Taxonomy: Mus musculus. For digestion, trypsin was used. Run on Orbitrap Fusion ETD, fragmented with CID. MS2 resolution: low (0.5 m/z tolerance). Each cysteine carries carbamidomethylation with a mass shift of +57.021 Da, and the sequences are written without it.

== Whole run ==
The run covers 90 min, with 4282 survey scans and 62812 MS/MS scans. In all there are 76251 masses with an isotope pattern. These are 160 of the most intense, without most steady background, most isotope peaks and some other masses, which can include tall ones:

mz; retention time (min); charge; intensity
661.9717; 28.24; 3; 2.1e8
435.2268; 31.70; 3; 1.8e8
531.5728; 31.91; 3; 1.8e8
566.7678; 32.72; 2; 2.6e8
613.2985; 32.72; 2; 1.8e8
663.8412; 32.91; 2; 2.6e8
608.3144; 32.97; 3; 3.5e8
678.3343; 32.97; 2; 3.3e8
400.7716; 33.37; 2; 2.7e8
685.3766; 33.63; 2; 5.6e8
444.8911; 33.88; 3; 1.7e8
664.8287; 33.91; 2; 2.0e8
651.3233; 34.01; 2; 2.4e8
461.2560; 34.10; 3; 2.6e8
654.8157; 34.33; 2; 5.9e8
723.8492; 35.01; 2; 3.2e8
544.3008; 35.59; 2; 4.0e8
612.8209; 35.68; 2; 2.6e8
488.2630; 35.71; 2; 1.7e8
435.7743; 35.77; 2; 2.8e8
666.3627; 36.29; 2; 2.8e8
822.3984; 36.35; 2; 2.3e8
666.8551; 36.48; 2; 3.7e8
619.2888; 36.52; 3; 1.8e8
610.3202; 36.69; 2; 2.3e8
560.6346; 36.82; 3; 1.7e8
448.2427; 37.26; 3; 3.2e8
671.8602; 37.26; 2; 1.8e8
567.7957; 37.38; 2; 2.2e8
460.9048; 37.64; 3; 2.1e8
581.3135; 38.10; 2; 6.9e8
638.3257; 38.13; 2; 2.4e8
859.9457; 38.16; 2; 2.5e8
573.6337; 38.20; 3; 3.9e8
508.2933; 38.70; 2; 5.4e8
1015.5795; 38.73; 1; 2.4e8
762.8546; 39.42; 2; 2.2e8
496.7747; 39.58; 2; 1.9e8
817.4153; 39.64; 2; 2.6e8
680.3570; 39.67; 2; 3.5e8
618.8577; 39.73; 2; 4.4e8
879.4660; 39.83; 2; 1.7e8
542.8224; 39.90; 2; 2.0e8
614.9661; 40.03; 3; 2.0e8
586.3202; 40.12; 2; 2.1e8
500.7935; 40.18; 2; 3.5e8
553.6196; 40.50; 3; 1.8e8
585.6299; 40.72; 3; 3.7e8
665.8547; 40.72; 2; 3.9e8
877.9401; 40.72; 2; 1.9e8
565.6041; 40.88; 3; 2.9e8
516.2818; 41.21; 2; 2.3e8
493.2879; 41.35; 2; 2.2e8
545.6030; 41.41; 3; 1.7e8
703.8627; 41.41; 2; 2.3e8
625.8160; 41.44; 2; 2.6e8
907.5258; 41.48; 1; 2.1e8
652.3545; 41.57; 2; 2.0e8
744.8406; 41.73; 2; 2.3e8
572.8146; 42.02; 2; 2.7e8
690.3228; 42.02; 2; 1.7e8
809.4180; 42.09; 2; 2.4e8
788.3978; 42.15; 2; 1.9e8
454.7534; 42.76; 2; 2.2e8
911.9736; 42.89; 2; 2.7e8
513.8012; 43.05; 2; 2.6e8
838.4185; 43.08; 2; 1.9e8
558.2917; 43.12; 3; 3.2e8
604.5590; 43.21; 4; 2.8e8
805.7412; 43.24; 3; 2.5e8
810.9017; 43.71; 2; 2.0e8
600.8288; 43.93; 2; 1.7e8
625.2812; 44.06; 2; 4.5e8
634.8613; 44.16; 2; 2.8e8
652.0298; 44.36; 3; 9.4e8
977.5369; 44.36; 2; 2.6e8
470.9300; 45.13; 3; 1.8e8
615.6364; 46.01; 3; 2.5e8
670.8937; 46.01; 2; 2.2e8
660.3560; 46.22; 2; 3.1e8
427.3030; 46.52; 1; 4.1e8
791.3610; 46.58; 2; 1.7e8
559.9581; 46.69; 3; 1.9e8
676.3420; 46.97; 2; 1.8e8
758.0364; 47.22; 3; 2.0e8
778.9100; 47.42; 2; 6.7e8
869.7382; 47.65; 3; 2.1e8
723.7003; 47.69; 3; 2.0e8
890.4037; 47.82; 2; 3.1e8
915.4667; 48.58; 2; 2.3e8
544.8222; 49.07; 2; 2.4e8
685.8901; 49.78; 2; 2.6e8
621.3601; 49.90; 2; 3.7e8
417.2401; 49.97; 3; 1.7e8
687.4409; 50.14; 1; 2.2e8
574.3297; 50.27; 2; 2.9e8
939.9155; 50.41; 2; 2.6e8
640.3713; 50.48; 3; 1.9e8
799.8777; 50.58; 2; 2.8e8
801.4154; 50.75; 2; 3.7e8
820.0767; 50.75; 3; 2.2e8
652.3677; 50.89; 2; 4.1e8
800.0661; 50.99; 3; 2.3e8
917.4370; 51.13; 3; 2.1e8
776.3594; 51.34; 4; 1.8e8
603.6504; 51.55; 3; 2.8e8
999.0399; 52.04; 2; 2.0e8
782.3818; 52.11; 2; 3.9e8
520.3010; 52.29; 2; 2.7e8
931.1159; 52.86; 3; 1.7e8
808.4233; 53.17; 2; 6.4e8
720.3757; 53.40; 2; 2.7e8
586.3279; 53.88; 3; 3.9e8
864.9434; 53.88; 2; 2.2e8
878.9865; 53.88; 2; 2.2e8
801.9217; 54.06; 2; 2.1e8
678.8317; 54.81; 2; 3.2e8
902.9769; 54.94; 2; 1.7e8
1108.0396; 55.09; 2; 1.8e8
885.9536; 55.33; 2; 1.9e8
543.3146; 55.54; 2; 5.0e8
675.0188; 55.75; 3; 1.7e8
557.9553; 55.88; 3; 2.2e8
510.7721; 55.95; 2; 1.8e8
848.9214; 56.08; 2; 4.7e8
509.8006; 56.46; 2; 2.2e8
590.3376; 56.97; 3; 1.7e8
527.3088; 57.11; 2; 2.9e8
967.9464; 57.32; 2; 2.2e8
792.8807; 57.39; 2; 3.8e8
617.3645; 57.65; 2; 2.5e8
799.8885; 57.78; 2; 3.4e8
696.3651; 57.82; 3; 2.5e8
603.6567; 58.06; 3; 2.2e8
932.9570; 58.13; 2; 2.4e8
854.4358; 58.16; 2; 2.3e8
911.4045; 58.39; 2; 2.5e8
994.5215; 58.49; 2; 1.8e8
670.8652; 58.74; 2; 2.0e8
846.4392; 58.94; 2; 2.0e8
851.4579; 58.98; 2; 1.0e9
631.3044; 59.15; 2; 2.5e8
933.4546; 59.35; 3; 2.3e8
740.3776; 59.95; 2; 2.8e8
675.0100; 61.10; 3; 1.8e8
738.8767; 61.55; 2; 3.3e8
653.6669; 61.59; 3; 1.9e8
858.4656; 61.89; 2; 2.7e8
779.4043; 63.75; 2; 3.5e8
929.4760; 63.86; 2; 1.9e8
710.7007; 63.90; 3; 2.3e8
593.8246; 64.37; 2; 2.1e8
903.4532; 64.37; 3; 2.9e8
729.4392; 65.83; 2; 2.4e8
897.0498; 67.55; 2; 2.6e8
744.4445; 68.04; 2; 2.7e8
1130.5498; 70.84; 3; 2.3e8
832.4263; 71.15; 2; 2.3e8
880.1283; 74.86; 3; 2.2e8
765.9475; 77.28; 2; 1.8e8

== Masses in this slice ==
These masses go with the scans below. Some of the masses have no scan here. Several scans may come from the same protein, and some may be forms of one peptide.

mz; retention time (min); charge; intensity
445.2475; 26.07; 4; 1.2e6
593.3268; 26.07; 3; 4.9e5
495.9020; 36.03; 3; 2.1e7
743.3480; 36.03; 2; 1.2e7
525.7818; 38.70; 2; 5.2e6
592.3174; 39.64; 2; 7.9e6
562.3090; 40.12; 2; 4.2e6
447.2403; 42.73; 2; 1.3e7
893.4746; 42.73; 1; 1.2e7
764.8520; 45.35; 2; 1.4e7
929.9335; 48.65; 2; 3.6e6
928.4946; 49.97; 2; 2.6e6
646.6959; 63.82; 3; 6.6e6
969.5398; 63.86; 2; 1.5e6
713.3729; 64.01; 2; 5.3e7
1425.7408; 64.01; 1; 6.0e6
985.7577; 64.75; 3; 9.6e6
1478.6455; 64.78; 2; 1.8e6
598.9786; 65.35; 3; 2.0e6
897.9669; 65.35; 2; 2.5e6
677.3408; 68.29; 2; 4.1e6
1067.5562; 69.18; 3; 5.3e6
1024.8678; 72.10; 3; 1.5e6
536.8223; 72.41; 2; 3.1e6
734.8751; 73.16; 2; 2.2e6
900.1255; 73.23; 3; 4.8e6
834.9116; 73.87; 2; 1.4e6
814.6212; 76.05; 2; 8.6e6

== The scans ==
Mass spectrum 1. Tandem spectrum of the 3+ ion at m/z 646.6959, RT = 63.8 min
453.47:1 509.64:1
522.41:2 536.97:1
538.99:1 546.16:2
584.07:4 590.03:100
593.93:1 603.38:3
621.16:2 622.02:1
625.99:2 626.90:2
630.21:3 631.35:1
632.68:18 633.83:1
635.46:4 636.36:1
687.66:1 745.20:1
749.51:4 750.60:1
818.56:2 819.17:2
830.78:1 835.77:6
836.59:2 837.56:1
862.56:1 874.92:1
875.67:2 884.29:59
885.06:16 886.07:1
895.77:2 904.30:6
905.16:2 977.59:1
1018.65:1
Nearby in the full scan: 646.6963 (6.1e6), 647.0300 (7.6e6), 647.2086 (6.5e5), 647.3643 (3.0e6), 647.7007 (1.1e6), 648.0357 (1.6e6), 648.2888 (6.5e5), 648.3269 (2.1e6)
Candidate sequences:
1) (+43.01)-KPPAKDPLADLNIKDFL: strong, 85%
From: Clathrin coat assembly protein AP180 (Snap91, Q61548)
Ion assignments: 590.03 y(16)^3; 884.29 y(16)^2; 904.30 b(16)^2; 835.77 y(15)^2; 749.51 y(6); 635.46 y(5); 603.38 b(16)^3; 630.21 y(11)^2; 750.60 y(6)+i; 636.36 y(5)+i

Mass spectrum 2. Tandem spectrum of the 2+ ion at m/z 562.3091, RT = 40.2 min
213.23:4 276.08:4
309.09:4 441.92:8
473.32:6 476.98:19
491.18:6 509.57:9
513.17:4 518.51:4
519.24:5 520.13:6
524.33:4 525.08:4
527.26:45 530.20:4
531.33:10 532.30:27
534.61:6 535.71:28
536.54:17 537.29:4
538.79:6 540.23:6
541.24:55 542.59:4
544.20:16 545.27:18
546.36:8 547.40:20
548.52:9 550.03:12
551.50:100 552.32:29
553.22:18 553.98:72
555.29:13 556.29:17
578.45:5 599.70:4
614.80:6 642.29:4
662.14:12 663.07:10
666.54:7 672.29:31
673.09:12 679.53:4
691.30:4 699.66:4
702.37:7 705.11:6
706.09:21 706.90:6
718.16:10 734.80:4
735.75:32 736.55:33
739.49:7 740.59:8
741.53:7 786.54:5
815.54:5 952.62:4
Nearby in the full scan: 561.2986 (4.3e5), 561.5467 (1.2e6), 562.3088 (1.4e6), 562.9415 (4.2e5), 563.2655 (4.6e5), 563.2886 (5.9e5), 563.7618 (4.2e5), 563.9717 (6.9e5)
Candidate sequences:
1) (+43.01)-QHIELALEK: strong, 90%
From: MICOS complex subunit Mic60 (Immt, Q8CAQ8)
Ion assignments: 551.50 b(4); 552.32 b(4)+i; 476.98 y(8)^2; 556.29 y(5)-NH3; 555.29 y(5)-H2O; 702.37 y(6); 815.54 y(7); 276.08 y(2); 309.09 b(2); 952.62 y(8)

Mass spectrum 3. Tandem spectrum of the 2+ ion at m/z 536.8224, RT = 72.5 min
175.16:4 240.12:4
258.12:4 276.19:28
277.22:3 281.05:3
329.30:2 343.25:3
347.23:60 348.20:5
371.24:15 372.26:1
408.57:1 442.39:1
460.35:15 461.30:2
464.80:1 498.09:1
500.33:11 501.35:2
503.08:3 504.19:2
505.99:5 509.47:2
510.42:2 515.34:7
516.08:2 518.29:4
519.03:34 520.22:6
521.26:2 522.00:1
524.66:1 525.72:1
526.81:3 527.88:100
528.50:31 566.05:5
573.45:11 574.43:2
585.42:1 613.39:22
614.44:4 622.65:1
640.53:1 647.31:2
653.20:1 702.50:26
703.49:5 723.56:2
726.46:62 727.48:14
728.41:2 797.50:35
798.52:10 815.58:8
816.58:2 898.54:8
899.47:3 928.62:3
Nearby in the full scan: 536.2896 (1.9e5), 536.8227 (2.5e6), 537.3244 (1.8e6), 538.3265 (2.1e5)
Candidate sequences:
1) (+43.01)-TLIEILATR: strong, 90%
From: Annexin A6 (Anxa6, P14824)
Ion assignments: 527.88 precursor-H2O^2; 726.46 b(6); 347.23 y(3); 797.50 b(7); 276.19 y(2); 702.50 y(6); 613.39 b(5); 460.35 y(4); 371.24 b(3); 727.48 b(6)+i; 573.45 y(5); 500.33 b(4); 898.54 b(8); 815.58 y(7); 703.49 y(6)+i; 240.12 b(2)-H2O; 175.16 y(1); 614.44 b(5)+i; 899.47 b(8)+i; 928.62 y(8); 343.25 a(3); 461.30 y(4)+i; 501.35 b(4)+i; 816.58 y(7)+i; 329.30 y(3)-H2O; 574.43 y(5)+i; 372.26 b(3)+i

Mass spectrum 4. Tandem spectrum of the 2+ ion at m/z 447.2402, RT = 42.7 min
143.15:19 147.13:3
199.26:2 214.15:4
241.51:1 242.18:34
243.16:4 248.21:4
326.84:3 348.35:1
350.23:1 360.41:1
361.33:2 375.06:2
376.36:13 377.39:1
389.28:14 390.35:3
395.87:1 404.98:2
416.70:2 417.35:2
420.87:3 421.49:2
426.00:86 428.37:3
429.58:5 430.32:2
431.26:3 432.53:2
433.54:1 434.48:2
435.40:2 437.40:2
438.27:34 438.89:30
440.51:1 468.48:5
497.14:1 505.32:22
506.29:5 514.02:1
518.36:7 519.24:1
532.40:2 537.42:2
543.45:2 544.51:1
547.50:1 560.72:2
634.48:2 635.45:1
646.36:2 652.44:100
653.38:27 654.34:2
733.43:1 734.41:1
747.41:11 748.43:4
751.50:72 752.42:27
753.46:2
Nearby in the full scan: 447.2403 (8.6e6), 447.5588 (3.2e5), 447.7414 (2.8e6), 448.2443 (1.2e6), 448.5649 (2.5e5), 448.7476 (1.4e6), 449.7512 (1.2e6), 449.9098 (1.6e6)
Candidate sequences:
1) (+43.01)-VVFEQTK: strong, 85%
From: Triosephosphate isomerase (Tpi1, P17751)
Ion assignments: 652.44 y(5); 751.50 y(6); 242.18 b(2); 438.27 precursor-H2O^2; 752.42 y(6)+i; 653.38 y(5)+i; 505.32 y(4); 143.15 b(1); 389.28 b(3); 376.36 y(3); 747.41 b(6); 518.36 b(4); 506.29 y(4)+i; 248.21 y(2); 748.43 b(6)+i; 214.15 a(2); 147.13 y(1); 326.84 y(5)^2; 390.35 b(3)+i; 646.36 b(5); 519.24 b(4)+i; 377.39 y(3)+i

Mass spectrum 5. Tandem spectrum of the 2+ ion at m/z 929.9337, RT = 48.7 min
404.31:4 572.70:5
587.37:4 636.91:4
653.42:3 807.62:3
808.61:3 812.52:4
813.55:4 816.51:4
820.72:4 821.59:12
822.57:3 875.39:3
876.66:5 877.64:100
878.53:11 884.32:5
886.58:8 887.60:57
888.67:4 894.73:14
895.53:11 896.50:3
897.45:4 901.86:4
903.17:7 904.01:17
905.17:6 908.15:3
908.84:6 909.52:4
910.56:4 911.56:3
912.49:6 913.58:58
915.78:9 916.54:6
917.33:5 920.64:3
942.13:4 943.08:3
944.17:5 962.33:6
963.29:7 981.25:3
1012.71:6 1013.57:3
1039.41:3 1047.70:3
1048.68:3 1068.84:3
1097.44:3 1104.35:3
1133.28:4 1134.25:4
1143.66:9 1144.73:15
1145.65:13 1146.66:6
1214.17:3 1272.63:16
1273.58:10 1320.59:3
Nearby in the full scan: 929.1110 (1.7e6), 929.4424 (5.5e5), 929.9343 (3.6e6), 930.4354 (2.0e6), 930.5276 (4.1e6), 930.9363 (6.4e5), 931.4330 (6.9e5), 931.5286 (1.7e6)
Candidate sequences: no reliable match

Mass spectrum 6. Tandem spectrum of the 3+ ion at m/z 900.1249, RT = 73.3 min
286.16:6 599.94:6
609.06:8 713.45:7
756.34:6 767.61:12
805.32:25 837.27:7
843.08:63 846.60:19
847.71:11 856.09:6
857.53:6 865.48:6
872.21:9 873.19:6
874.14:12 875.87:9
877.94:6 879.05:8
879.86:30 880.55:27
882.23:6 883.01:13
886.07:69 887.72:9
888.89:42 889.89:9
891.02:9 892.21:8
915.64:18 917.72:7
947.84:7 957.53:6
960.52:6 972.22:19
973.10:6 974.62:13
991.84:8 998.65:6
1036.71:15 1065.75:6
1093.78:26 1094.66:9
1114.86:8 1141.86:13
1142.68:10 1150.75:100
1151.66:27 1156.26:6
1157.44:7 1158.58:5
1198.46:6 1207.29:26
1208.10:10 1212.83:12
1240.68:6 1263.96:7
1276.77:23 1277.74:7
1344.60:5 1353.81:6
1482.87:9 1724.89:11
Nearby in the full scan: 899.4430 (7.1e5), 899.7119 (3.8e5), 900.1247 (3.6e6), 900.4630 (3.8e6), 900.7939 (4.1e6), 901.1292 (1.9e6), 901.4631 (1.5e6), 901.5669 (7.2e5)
Candidate sequences:
1) (+43.01)-ELINNELSHFLEEIKEQEVVDK: strong, 85%
From: Protein S100-B (S100b, P50114)
Ion assignments: 1150.75 y(19)^2; 843.08 y(21)^3; 1207.29 y(20)^2; 1093.78 y(18)^2 or b(9); 805.32 y(20)^3; 1276.77 b(21)^2; 846.60 y(7); 972.22 y(16)^2; 915.64 y(15)^2; 1036.71 y(17)^2; 974.62 y(8); 1141.86 y(19)-H2O^2; 767.61 y(19)^3; 847.71 y(7)+i; 1724.89 b(14); 872.21 y(14)^2; 1482.87 b(12); 991.84 b(16)^2; 609.06 y(10)^2; 1263.96 y(21)^2; 286.16 b(2); 957.53 y(8)-NH3; 756.34 b(6); 1240.68 b(10); 1353.81 b(11)

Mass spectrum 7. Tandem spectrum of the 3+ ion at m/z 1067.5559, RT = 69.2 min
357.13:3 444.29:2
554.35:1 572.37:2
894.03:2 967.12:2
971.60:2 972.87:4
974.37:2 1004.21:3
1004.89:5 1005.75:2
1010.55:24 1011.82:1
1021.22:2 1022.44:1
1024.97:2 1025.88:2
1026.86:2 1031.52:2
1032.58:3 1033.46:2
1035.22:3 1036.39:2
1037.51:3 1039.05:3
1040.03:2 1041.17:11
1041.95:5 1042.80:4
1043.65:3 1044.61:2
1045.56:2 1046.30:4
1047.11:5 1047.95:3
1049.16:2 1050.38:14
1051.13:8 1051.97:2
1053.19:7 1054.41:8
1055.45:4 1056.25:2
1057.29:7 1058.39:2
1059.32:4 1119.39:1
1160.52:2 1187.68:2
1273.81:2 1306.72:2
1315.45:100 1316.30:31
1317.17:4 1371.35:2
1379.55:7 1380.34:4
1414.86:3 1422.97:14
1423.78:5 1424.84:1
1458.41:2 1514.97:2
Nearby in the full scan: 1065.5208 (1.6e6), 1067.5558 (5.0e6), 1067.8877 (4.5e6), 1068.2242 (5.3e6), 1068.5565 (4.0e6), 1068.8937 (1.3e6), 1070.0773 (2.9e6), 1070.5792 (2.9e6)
Candidate sequences:
1) (+43.01)-ELASQPDVDGFLVGGASLKPEFVDIINAKQ: weak, 40%
From: Triosephosphate isomerase (Tpi1, P17751), if the peptide is right
Ion assignments: 1315.45 y(25)^2 or b(12); 1010.55 y(29)^3; 1422.97 y(27)^2; 357.13 b(3); 1037.51 b(10)-H2O; 444.29 b(4)

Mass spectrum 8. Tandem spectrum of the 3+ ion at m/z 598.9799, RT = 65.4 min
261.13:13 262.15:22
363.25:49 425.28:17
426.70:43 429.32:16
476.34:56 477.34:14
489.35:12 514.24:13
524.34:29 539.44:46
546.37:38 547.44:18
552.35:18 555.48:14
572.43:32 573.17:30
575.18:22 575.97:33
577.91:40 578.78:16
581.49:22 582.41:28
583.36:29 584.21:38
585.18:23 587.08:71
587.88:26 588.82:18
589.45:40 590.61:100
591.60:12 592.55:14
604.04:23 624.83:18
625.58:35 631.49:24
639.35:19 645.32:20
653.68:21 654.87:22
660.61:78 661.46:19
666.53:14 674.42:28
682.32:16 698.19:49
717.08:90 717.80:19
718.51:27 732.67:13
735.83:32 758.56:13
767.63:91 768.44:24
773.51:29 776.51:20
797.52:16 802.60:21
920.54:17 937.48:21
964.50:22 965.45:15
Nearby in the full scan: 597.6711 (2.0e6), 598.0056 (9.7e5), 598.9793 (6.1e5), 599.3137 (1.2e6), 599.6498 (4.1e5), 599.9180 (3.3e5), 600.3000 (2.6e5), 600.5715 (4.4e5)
Candidate sequences:
1) (+43.01)-GFGSDKESILELITSR: strong, 90%
From: Annexin A6 (Anxa6, P14824)
Ion assignments: 767.63 b(14)^2; 717.08 b(13)^2; 660.61 b(12)^2; 476.34 y(4); 363.25 y(3); 539.44 b(10)^2; 589.45 y(5); 718.51 y(6); 604.04 b(11)^2; 964.50 b(9); 262.15 y(2); 645.32 y(11)^2; 965.45 b(9)+i; 477.34 y(4)+i

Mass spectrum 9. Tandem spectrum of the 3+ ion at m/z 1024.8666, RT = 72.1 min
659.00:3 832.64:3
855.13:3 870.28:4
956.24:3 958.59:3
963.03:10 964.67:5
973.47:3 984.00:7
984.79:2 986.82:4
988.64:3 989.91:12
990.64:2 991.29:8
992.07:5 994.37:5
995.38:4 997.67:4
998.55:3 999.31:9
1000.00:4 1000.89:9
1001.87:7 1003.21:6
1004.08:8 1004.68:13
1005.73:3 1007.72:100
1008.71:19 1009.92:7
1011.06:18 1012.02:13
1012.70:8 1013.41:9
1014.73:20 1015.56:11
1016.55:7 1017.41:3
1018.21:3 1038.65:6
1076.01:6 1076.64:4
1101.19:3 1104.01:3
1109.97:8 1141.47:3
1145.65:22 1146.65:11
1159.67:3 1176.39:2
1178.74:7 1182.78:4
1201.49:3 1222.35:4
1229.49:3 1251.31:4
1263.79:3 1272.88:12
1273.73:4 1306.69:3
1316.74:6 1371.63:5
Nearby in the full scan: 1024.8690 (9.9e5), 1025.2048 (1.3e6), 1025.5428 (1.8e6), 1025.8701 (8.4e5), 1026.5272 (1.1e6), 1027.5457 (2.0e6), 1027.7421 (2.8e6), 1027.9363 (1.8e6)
Candidate sequences:
1) ELASQPDVDGFLVGGASLK(+43.01)PEFVDIINAK: very weak, 30%
From: Triosephosphate isomerase (Tpi1, P17751), if the peptide is right
Ion assignments: 1145.65 y(10); 1272.88 y(24)^2 or b(12); 1146.65 y(10)+i; 1013.41 b(20)^2; 1012.70 b(10); 1316.74 y(11); 1159.67 b(11)

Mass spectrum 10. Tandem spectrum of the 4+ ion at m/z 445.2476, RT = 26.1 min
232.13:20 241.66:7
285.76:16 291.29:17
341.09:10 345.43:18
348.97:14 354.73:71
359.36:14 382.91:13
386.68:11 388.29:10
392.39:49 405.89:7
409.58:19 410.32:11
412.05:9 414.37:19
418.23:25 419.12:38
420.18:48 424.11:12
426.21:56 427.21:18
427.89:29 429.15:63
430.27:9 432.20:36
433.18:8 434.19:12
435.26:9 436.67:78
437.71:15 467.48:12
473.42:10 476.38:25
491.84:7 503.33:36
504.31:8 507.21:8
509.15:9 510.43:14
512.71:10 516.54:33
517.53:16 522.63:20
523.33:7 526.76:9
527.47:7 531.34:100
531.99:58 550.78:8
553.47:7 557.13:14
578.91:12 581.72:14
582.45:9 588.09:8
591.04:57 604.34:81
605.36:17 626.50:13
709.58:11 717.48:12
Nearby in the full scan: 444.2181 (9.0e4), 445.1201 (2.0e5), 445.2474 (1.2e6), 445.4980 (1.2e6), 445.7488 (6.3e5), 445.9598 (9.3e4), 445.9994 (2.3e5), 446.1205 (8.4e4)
Candidate sequences:
1) KREIAGATPHITAAEGR: very strong, 99%
From: MICOS complex subunit Mic60 (Immt, Q8CAQ8)
Ion assignments: 531.34 b(10)^2; 604.34 y(6); 591.04 y(12)^2; 426.21 b(12)^3; 392.39 b(11)^3; 503.33 y(5); 432.20 y(4); 516.54 b(15)^3; 427.89 y(8)^2; 476.38 y(9)^2; 232.13 y(2); 414.37 b(3) or b(8)^2; 605.36 y(6)+i; 626.50 y(13)^2; 717.48 y(7); 709.58 b(14)^2; 526.76 y(10)^2; 588.09 b(11)^2; 433.18 y(4)+i; 504.31 y(5)+i; 527.47 b(4); 553.47 y(11)-H2O^2

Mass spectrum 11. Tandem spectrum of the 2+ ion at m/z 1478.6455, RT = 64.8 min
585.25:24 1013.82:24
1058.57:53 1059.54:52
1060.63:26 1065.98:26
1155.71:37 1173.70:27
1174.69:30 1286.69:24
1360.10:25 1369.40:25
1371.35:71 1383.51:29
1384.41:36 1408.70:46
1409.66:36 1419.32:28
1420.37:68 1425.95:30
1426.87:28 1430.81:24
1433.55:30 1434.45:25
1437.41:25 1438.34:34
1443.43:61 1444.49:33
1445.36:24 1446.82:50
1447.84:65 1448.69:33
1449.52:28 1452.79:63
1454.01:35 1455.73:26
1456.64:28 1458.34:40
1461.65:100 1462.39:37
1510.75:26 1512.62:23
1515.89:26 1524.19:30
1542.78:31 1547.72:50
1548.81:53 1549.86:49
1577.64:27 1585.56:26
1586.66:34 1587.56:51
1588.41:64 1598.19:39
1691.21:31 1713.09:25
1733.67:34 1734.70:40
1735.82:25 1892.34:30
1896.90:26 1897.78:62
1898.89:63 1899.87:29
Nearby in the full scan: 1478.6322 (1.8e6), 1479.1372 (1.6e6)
Candidate sequences:
1) SHCAEPFTEYWTCLDYSNMQLFR selected as M+1: strong, 90%
From: NADH dehydrogenase [ubiquinone] 1 alpha subcomplex subunit 8 (Ndufa8, Q9DCJ5)
Ion assignments: 1898.89 b(15)+i; 1897.78 b(15); 1548.81 y(12)+i; 1058.57 y(8); 1547.72 y(12); 1446.82 y(11); 1408.70 b(11); 1734.70 y(13)+i; 1409.66 b(11)+i; 1733.67 y(13); 1425.95 y(22)-H2O^2; 1173.70 y(9); 1896.90 y(14); 1013.82 y(15)^2; 585.25 b(5); 1286.69 y(10)

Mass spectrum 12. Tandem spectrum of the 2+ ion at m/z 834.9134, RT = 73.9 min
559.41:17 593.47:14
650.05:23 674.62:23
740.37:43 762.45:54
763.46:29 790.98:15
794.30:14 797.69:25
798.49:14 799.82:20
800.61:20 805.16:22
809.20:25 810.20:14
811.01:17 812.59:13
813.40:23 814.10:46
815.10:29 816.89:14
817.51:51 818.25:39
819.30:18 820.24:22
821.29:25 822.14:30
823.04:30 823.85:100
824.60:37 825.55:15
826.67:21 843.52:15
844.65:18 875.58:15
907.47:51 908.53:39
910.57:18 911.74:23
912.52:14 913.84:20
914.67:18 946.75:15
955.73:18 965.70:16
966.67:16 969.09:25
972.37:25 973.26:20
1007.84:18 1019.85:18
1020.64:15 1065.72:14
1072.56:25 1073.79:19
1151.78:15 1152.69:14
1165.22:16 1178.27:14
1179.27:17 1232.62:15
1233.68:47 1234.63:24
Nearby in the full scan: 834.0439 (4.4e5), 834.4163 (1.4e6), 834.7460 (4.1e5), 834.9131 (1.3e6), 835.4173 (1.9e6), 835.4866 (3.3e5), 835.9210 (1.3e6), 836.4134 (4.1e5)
Candidate sequences:
1) (+43.01)-FMNPFNLPNLYQK: very weak, 35%
From: Stress-induced-phosphoprotein 1 (Stip1, Q60864), if the peptide is right
Ion assignments: 762.45 y(6); 907.47 b(7); 1233.68 y(10); 740.37 y(12)^2; 763.46 y(6)+i; 1234.63 y(10)+i; 674.62 y(11)^2; 875.58 y(7); 794.30 b(6)

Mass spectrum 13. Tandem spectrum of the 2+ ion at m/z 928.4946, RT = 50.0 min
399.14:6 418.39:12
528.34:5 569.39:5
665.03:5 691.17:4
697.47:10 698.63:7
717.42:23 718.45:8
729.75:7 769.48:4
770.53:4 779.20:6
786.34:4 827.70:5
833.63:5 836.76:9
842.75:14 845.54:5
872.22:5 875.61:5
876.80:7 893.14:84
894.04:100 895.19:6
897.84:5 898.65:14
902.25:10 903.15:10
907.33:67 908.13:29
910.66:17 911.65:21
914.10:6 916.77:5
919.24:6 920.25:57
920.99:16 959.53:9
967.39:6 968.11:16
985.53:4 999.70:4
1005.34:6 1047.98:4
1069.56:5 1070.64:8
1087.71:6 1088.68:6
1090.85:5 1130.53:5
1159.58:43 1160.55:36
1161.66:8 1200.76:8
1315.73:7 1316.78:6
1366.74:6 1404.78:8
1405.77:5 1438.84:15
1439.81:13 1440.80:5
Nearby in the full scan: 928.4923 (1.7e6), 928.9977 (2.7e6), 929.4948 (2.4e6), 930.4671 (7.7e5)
Candidate sequences:
1) (+43.01)-ELIEQLQNKPSDLGTK: strong, 90%
From: Stress-induced-phosphoprotein 1 (Stip1, Q60864)
Ion assignments: 717.42 y(7); 1438.84 b(12); 842.75 y(15)^2; 418.39 y(4); 959.53 y(9); 1200.76 y(11); 718.45 y(7)+i; 1070.64 y(10)-NH3; 1087.71 y(10); 845.54 y(8); 665.03 y(12)^2; 1069.56 y(10)-H2O; 528.34 b(4); 769.48 b(6)

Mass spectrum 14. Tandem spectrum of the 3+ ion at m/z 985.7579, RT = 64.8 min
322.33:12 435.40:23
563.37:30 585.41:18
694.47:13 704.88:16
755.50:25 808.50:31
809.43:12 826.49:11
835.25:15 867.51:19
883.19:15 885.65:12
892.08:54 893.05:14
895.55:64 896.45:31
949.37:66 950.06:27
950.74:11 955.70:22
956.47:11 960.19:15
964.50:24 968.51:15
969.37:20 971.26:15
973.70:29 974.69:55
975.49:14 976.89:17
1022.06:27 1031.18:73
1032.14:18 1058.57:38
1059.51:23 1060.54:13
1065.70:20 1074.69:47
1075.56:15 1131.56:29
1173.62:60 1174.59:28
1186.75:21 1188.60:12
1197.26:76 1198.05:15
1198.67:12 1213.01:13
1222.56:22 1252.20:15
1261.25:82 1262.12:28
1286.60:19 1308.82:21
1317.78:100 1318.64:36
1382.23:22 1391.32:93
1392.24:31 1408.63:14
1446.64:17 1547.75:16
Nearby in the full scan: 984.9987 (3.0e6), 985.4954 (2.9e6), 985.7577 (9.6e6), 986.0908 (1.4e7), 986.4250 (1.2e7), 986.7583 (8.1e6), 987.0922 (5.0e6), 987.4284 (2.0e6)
Candidate sequences:
1) SHCAEPFTEYWTCLDYSNMQLFR: very strong, 99%
From: NADH dehydrogenase [ubiquinone] 1 alpha subcomplex subunit 8 (Ndufa8, Q9DCJ5)
Ion assignments: 1317.78 b(21)^2; 1391.32 b(22)^2; 1261.25 b(20)^2; 1197.26 b(19)^2; 1031.18 b(16)^2; 949.37 b(15)^2 or y(14)^2; 895.55 y(7); 1173.62 y(9); 892.08 b(14)^2; 1074.69 b(17)^2; 1058.57 y(8); 896.45 y(7)+i; 808.50 y(6); 563.37 y(4); 1131.56 b(18)^2; 1174.59 y(9)+i; 1022.06 b(16)-H2O^2; 755.50 b(12)^2; 435.40 y(3); 1382.23 b(22)-H2O^2; 1222.56 b(10); 1308.82 b(21)-H2O^2; 1065.70 b(17)-H2O^2; 867.51 y(13)^2; 585.41 b(5); 1446.64 y(11); 1547.75 y(12); 704.88 b(11)^2; 835.25 b(13)^2; 1252.20 b(20)-H2O^2; 1408.63 b(11); 694.47 y(5); 322.33 y(2); 809.43 y(6)+i; 826.49 b(13)-H2O^2

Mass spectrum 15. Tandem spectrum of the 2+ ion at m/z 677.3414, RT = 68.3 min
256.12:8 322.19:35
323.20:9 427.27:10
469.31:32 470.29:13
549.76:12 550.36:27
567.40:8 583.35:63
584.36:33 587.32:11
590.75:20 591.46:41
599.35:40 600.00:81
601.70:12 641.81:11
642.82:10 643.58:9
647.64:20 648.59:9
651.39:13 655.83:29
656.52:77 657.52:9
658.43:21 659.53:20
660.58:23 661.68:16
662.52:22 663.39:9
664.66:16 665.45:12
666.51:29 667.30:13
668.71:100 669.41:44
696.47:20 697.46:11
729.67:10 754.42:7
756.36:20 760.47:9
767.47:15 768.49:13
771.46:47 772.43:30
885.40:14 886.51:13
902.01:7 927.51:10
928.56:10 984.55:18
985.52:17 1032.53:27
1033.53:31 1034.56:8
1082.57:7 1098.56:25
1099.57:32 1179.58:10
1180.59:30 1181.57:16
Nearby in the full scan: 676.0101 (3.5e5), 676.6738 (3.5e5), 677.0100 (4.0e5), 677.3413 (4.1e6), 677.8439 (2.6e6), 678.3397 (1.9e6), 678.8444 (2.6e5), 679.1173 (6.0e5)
Candidate sequences:
1) (+43.01)-LVNGCALNFFR: strong, 90%
From: NADH dehydrogenase [ubiquinone] 1 alpha subcomplex subunit 8 (Ndufa8, Q9DCJ5)
Ion assignments: 668.71 precursor-H2O^2; 583.35 y(4); 771.46 b(7); 599.35 y(10)^2; 322.19 y(2); 469.31 y(3); 772.43 b(7)+i; 1180.59 y(10)-NH3; 1032.53 b(9); 1098.56 y(9); 658.43 b(6); 696.47 y(5); 984.55 y(8); 1181.57 y(10)-NH3+i; 767.47 y(6); 885.40 b(8); 470.29 y(3)+i; 549.76 y(9)^2; 697.46 y(5)+i; 587.32 b(5); 927.51 y(7); 1179.58 b(10); 427.27 b(4); 256.12 b(2); 754.42 b(7)-NH3

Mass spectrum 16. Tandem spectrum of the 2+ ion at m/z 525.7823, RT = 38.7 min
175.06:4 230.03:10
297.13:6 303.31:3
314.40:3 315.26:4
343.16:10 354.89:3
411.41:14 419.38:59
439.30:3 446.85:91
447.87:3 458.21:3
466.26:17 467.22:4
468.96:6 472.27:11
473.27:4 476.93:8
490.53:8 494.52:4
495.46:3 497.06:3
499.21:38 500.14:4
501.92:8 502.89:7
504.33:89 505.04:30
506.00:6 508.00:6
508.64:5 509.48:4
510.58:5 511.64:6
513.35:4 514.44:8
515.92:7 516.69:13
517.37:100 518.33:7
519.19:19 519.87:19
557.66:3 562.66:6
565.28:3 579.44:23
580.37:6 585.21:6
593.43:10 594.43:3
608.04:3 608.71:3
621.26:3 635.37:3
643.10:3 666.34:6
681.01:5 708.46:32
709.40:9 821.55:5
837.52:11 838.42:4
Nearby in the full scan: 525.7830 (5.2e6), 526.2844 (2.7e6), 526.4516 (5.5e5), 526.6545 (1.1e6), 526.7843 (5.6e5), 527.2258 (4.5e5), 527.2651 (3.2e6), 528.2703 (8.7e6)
Candidate sequences:
1) (+43.01)-DALEIYKR: strong, 85%
From: Clathrin coat assembly protein AP180 (Snap91, Q61548)
Ion assignments: 446.85 y(7)^2; 708.46 y(5); 579.44 y(4); 466.26 y(3); 411.41 y(6)^2; 516.69 precursor-H2O^2; 472.27 b(4); 230.03 b(2); 343.16 b(3); 709.40 y(5)+i; 585.21 b(5); 580.37 y(4)+i; 821.55 y(6); 473.27 b(4)+i; 175.06 y(1); 315.26 a(3); 467.22 y(3)+i; 303.31 y(2)

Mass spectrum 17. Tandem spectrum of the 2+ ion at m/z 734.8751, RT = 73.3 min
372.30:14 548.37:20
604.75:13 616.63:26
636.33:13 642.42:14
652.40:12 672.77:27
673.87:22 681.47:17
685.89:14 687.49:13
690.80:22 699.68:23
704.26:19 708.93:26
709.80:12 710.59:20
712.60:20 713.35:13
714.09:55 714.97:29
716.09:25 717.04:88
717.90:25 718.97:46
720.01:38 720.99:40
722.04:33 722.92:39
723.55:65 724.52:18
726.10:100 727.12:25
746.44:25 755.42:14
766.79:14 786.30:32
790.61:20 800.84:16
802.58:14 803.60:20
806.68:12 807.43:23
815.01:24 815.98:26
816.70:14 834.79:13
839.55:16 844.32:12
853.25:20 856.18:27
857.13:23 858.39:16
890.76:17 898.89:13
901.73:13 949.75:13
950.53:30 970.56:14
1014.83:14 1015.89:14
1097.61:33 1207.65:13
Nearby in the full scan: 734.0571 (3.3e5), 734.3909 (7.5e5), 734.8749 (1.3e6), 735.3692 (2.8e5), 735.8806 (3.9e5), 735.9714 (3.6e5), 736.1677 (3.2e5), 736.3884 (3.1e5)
Candidate sequences: no confident match

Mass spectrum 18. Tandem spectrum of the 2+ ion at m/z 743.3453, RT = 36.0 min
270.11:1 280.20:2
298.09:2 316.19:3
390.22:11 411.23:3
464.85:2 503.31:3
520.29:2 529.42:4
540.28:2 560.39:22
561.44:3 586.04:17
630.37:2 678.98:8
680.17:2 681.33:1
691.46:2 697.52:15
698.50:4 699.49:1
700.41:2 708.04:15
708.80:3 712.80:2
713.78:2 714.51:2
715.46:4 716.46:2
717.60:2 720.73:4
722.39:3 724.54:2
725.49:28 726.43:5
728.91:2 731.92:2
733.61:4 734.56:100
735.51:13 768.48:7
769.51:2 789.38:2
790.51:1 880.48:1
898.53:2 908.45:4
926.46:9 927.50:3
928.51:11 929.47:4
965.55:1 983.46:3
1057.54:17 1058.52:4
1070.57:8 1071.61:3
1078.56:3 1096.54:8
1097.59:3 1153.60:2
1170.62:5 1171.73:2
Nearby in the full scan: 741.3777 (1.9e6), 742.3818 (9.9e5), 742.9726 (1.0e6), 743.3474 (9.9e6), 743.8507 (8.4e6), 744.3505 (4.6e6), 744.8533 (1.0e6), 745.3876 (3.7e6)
Candidate sequences:
1) EWIECAHGIGGTR: strong, 90%
From: NADH dehydrogenase [ubiquinone] iron-sulfur protein 5 (Ndufs5, Q99LY9)
Ion assignments: 734.56 precursor-H2O^2; 560.39 y(6); 586.04 y(11)^2; 1057.54 y(10); 697.52 y(7); 928.51 y(9); 390.22 y(4); 926.46 b(7); 1096.54 b(9); 678.98 y(12)^2; 768.48 y(8); 1170.62 y(11); 1058.52 y(10)+i; 698.50 y(7)+i; 929.47 y(9)+i; 529.42 y(10)^2; 908.45 b(7)-H2O; 983.46 b(8); 1078.56 b(9)-H2O; 561.44 y(6)+i; 1097.59 b(9)+i; 503.31 y(5); 411.23 b(3)-H2O; 927.50 b(7)+i; 298.09 b(2)-H2O; 464.85 y(9)^2; 789.38 b(6); 540.28 b(4)-H2O; 769.51 y(8)+i; 898.53 a(7); 1171.73 y(11)+i

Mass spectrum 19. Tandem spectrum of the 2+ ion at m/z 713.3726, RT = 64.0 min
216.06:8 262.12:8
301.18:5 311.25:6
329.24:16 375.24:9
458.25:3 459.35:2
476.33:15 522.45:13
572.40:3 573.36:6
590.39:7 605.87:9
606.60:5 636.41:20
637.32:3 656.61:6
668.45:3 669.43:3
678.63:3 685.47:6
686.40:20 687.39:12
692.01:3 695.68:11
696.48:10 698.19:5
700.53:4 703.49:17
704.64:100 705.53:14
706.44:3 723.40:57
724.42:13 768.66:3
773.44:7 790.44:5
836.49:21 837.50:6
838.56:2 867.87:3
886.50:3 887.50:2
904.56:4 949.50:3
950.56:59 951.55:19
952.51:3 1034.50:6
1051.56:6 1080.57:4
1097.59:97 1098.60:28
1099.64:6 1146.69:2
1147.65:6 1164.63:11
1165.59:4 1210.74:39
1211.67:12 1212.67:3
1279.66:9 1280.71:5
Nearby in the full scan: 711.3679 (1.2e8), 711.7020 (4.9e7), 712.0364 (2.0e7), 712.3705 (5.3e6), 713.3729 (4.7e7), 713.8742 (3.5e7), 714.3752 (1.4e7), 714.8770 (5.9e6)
Candidate sequences:
1) NTLFNLSNFLDK: very strong, 99%
From: Clathrin coat assembly protein AP180 (Snap91, Q61548) (or a close relative)
Ion assignments: 704.64 precursor-H2O^2; 1097.59 y(9); 950.56 y(8); 723.40 y(6); 1210.74 y(10); 1098.60 y(9)+i; 836.49 y(7); 636.41 y(5); 686.40 b(6)-NH3; 951.55 y(8)+i; 703.49 b(6); 329.24 b(3); 476.33 b(4); 724.42 y(6)+i; 522.45 y(4); 1211.67 y(10)+i; 1164.63 b(10); 375.24 y(3); 605.87 y(10)^2; 1279.66 b(11); 216.06 b(2); 262.12 y(2); 590.39 b(5); 773.44 b(7)-NH3; 685.47 b(6)-H2O; 1051.56 b(9); 311.25 b(3)-H2O; 837.50 y(7)+i; 1147.65 b(10)-NH3; 1034.50 b(9)-NH3; 573.36 b(5)-NH3; 790.44 b(7); 301.18 a(3); 1280.71 b(11)+i; 904.56 b(8); 1165.59 b(10)+i; 1080.57 y(9)-NH3; 886.50 b(8)-H2O; 458.25 b(4)-H2O; 572.40 b(5)-H2O; 637.32 y(5)+i; 1146.69 b(10)-H2O

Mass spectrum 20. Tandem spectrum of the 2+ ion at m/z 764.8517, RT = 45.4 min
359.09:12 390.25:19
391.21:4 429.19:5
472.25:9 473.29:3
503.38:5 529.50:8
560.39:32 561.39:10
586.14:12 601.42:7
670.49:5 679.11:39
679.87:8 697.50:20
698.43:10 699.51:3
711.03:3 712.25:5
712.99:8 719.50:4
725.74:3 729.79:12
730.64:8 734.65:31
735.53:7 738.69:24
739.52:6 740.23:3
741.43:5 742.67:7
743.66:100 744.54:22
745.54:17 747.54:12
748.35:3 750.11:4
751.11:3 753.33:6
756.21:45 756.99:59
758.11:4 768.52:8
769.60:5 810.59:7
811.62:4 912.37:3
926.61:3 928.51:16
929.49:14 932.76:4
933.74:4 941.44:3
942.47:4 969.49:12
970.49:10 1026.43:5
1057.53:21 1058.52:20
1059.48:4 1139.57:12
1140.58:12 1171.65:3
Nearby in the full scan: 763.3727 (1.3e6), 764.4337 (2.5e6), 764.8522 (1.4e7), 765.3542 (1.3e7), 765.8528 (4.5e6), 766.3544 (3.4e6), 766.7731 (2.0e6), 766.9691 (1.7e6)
Against scan 18, this peptide measures about 43.01 Da heavier. Recurring here: scan 18's y(6), y(7), y(8), y(9), y(10), y(10)^2, y(11)^2 and y(12)^2. Moved by the same mass: that scan's b(7) to 969.49, b(8) to 1026.43, b(9) to 1139.57.
Candidate sequences:
1) (+43.01)-EWIECAHGIGGTR: strong, 85%
From: NADH dehydrogenase [ubiquinone] iron-sulfur protein 5 (Ndufs5, Q99LY9)
Ion assignments: 756.21 precursor-H2O^2; 679.11 y(12)^2; 560.39 y(6); 1057.53 y(10); 697.50 y(7); 390.25 y(4); 928.51 y(9); 969.49 b(7); 1139.57 b(9); 586.14 y(11)^2; 359.09 b(2); 561.39 y(6)+i; 970.49 b(7)+i; 698.43 y(7)+i; 472.25 b(3); 529.50 y(10)^2; 768.52 y(8); 601.42 b(4); 1026.43 b(8); 503.38 y(5); 769.60 y(8)+i; 391.21 y(4)+i; 941.44 a(7); 473.29 b(3)+i

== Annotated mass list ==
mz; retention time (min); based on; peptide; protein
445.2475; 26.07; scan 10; KREIAGATPHITAAEGR; Immt
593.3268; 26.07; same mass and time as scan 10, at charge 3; KREIAGATPHITAAEGR; Immt
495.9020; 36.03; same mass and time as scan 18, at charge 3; EWIECAHGIGGTR; Ndufs5
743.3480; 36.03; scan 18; EWIECAHGIGGTR; Ndufs5
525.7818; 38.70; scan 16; (+43.01)-DALEIYKR; Snap91
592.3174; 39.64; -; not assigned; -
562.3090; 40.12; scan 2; (+43.01)-QHIELALEK; Immt
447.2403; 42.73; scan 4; (+43.01)-VVFEQTK; Tpi1
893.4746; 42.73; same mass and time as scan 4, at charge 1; (+43.01)-VVFEQTK; Tpi1
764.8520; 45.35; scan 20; (+43.01)-EWIECAHGIGGTR; Ndufs5
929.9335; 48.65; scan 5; not assigned; -
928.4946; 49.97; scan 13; (+43.01)-ELIEQLQNKPSDLGTK; Stip1
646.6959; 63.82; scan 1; (+43.01)-KPPAKDPLADLNIKDFL; Snap91
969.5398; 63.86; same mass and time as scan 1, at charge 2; (+43.01)-KPPAKDPLADLNIKDFL; Snap91
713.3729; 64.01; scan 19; NTLFNLSNFLDK; Snap91 (or a close relative)
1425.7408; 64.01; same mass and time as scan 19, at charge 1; NTLFNLSNFLDK; Snap91 (or a close relative)
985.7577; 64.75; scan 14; SHCAEPFTEYWTCLDYSNMQLFR; Ndufa8
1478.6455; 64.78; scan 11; SHCAEPFTEYWTCLDYSNMQLFR selected as M+1; Ndufa8
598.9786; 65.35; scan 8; (+43.01)-GFGSDKESILELITSR; Anxa6
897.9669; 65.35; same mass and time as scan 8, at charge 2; (+43.01)-GFGSDKESILELITSR; Anxa6
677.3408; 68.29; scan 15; (+43.01)-LVNGCALNFFR; Ndufa8
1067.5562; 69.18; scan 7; (+43.01)-ELASQPDVDGFLVGGASLKPEFVDIINAKQ (only a guess); Tpi1, if the peptide is right
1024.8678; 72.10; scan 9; ELASQPDVDGFLVGGASLK(+43.01)PEFVDIINAK (only a guess); Tpi1, if the peptide is right
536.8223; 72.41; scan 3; (+43.01)-TLIEILATR; Anxa6
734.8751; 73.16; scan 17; not assigned; -
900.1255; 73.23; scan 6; (+43.01)-ELINNELSHFLEEIKEQEVVDK; S100b
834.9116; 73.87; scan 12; (+43.01)-FMNPFNLPNLYQK (only a guess); Stip1, if the peptide is right
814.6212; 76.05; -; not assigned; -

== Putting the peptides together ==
- Scans 1, 16 and 19: 3 peptides of Clathrin coat assembly protein AP180 (Snap91, Q61548). These scans cover residues 101-112, 232-239 and 885-901 of its 901 residues. 1 of the peptides could also come from a close relative.
- Scans 2 and 10: 2 peptides of MICOS complex subunit Mic60 (Immt, Q8CAQ8). These scans cover residues 313-329 and 427-435 of its 757 residues.
- Scans 3 and 8: 2 peptides of Annexin A6 (Anxa6, P14824). These scans cover residues 35-50 and 457-465 of its 673 residues.
- Scans 11, 14 and 15: 2 peptides of NADH dehydrogenase [ubiquinone] 1 alpha subcomplex subunit 8 (Ndufa8, Q9DCJ5). These scans cover residues 62-72 and 76-98 of its 172 residues.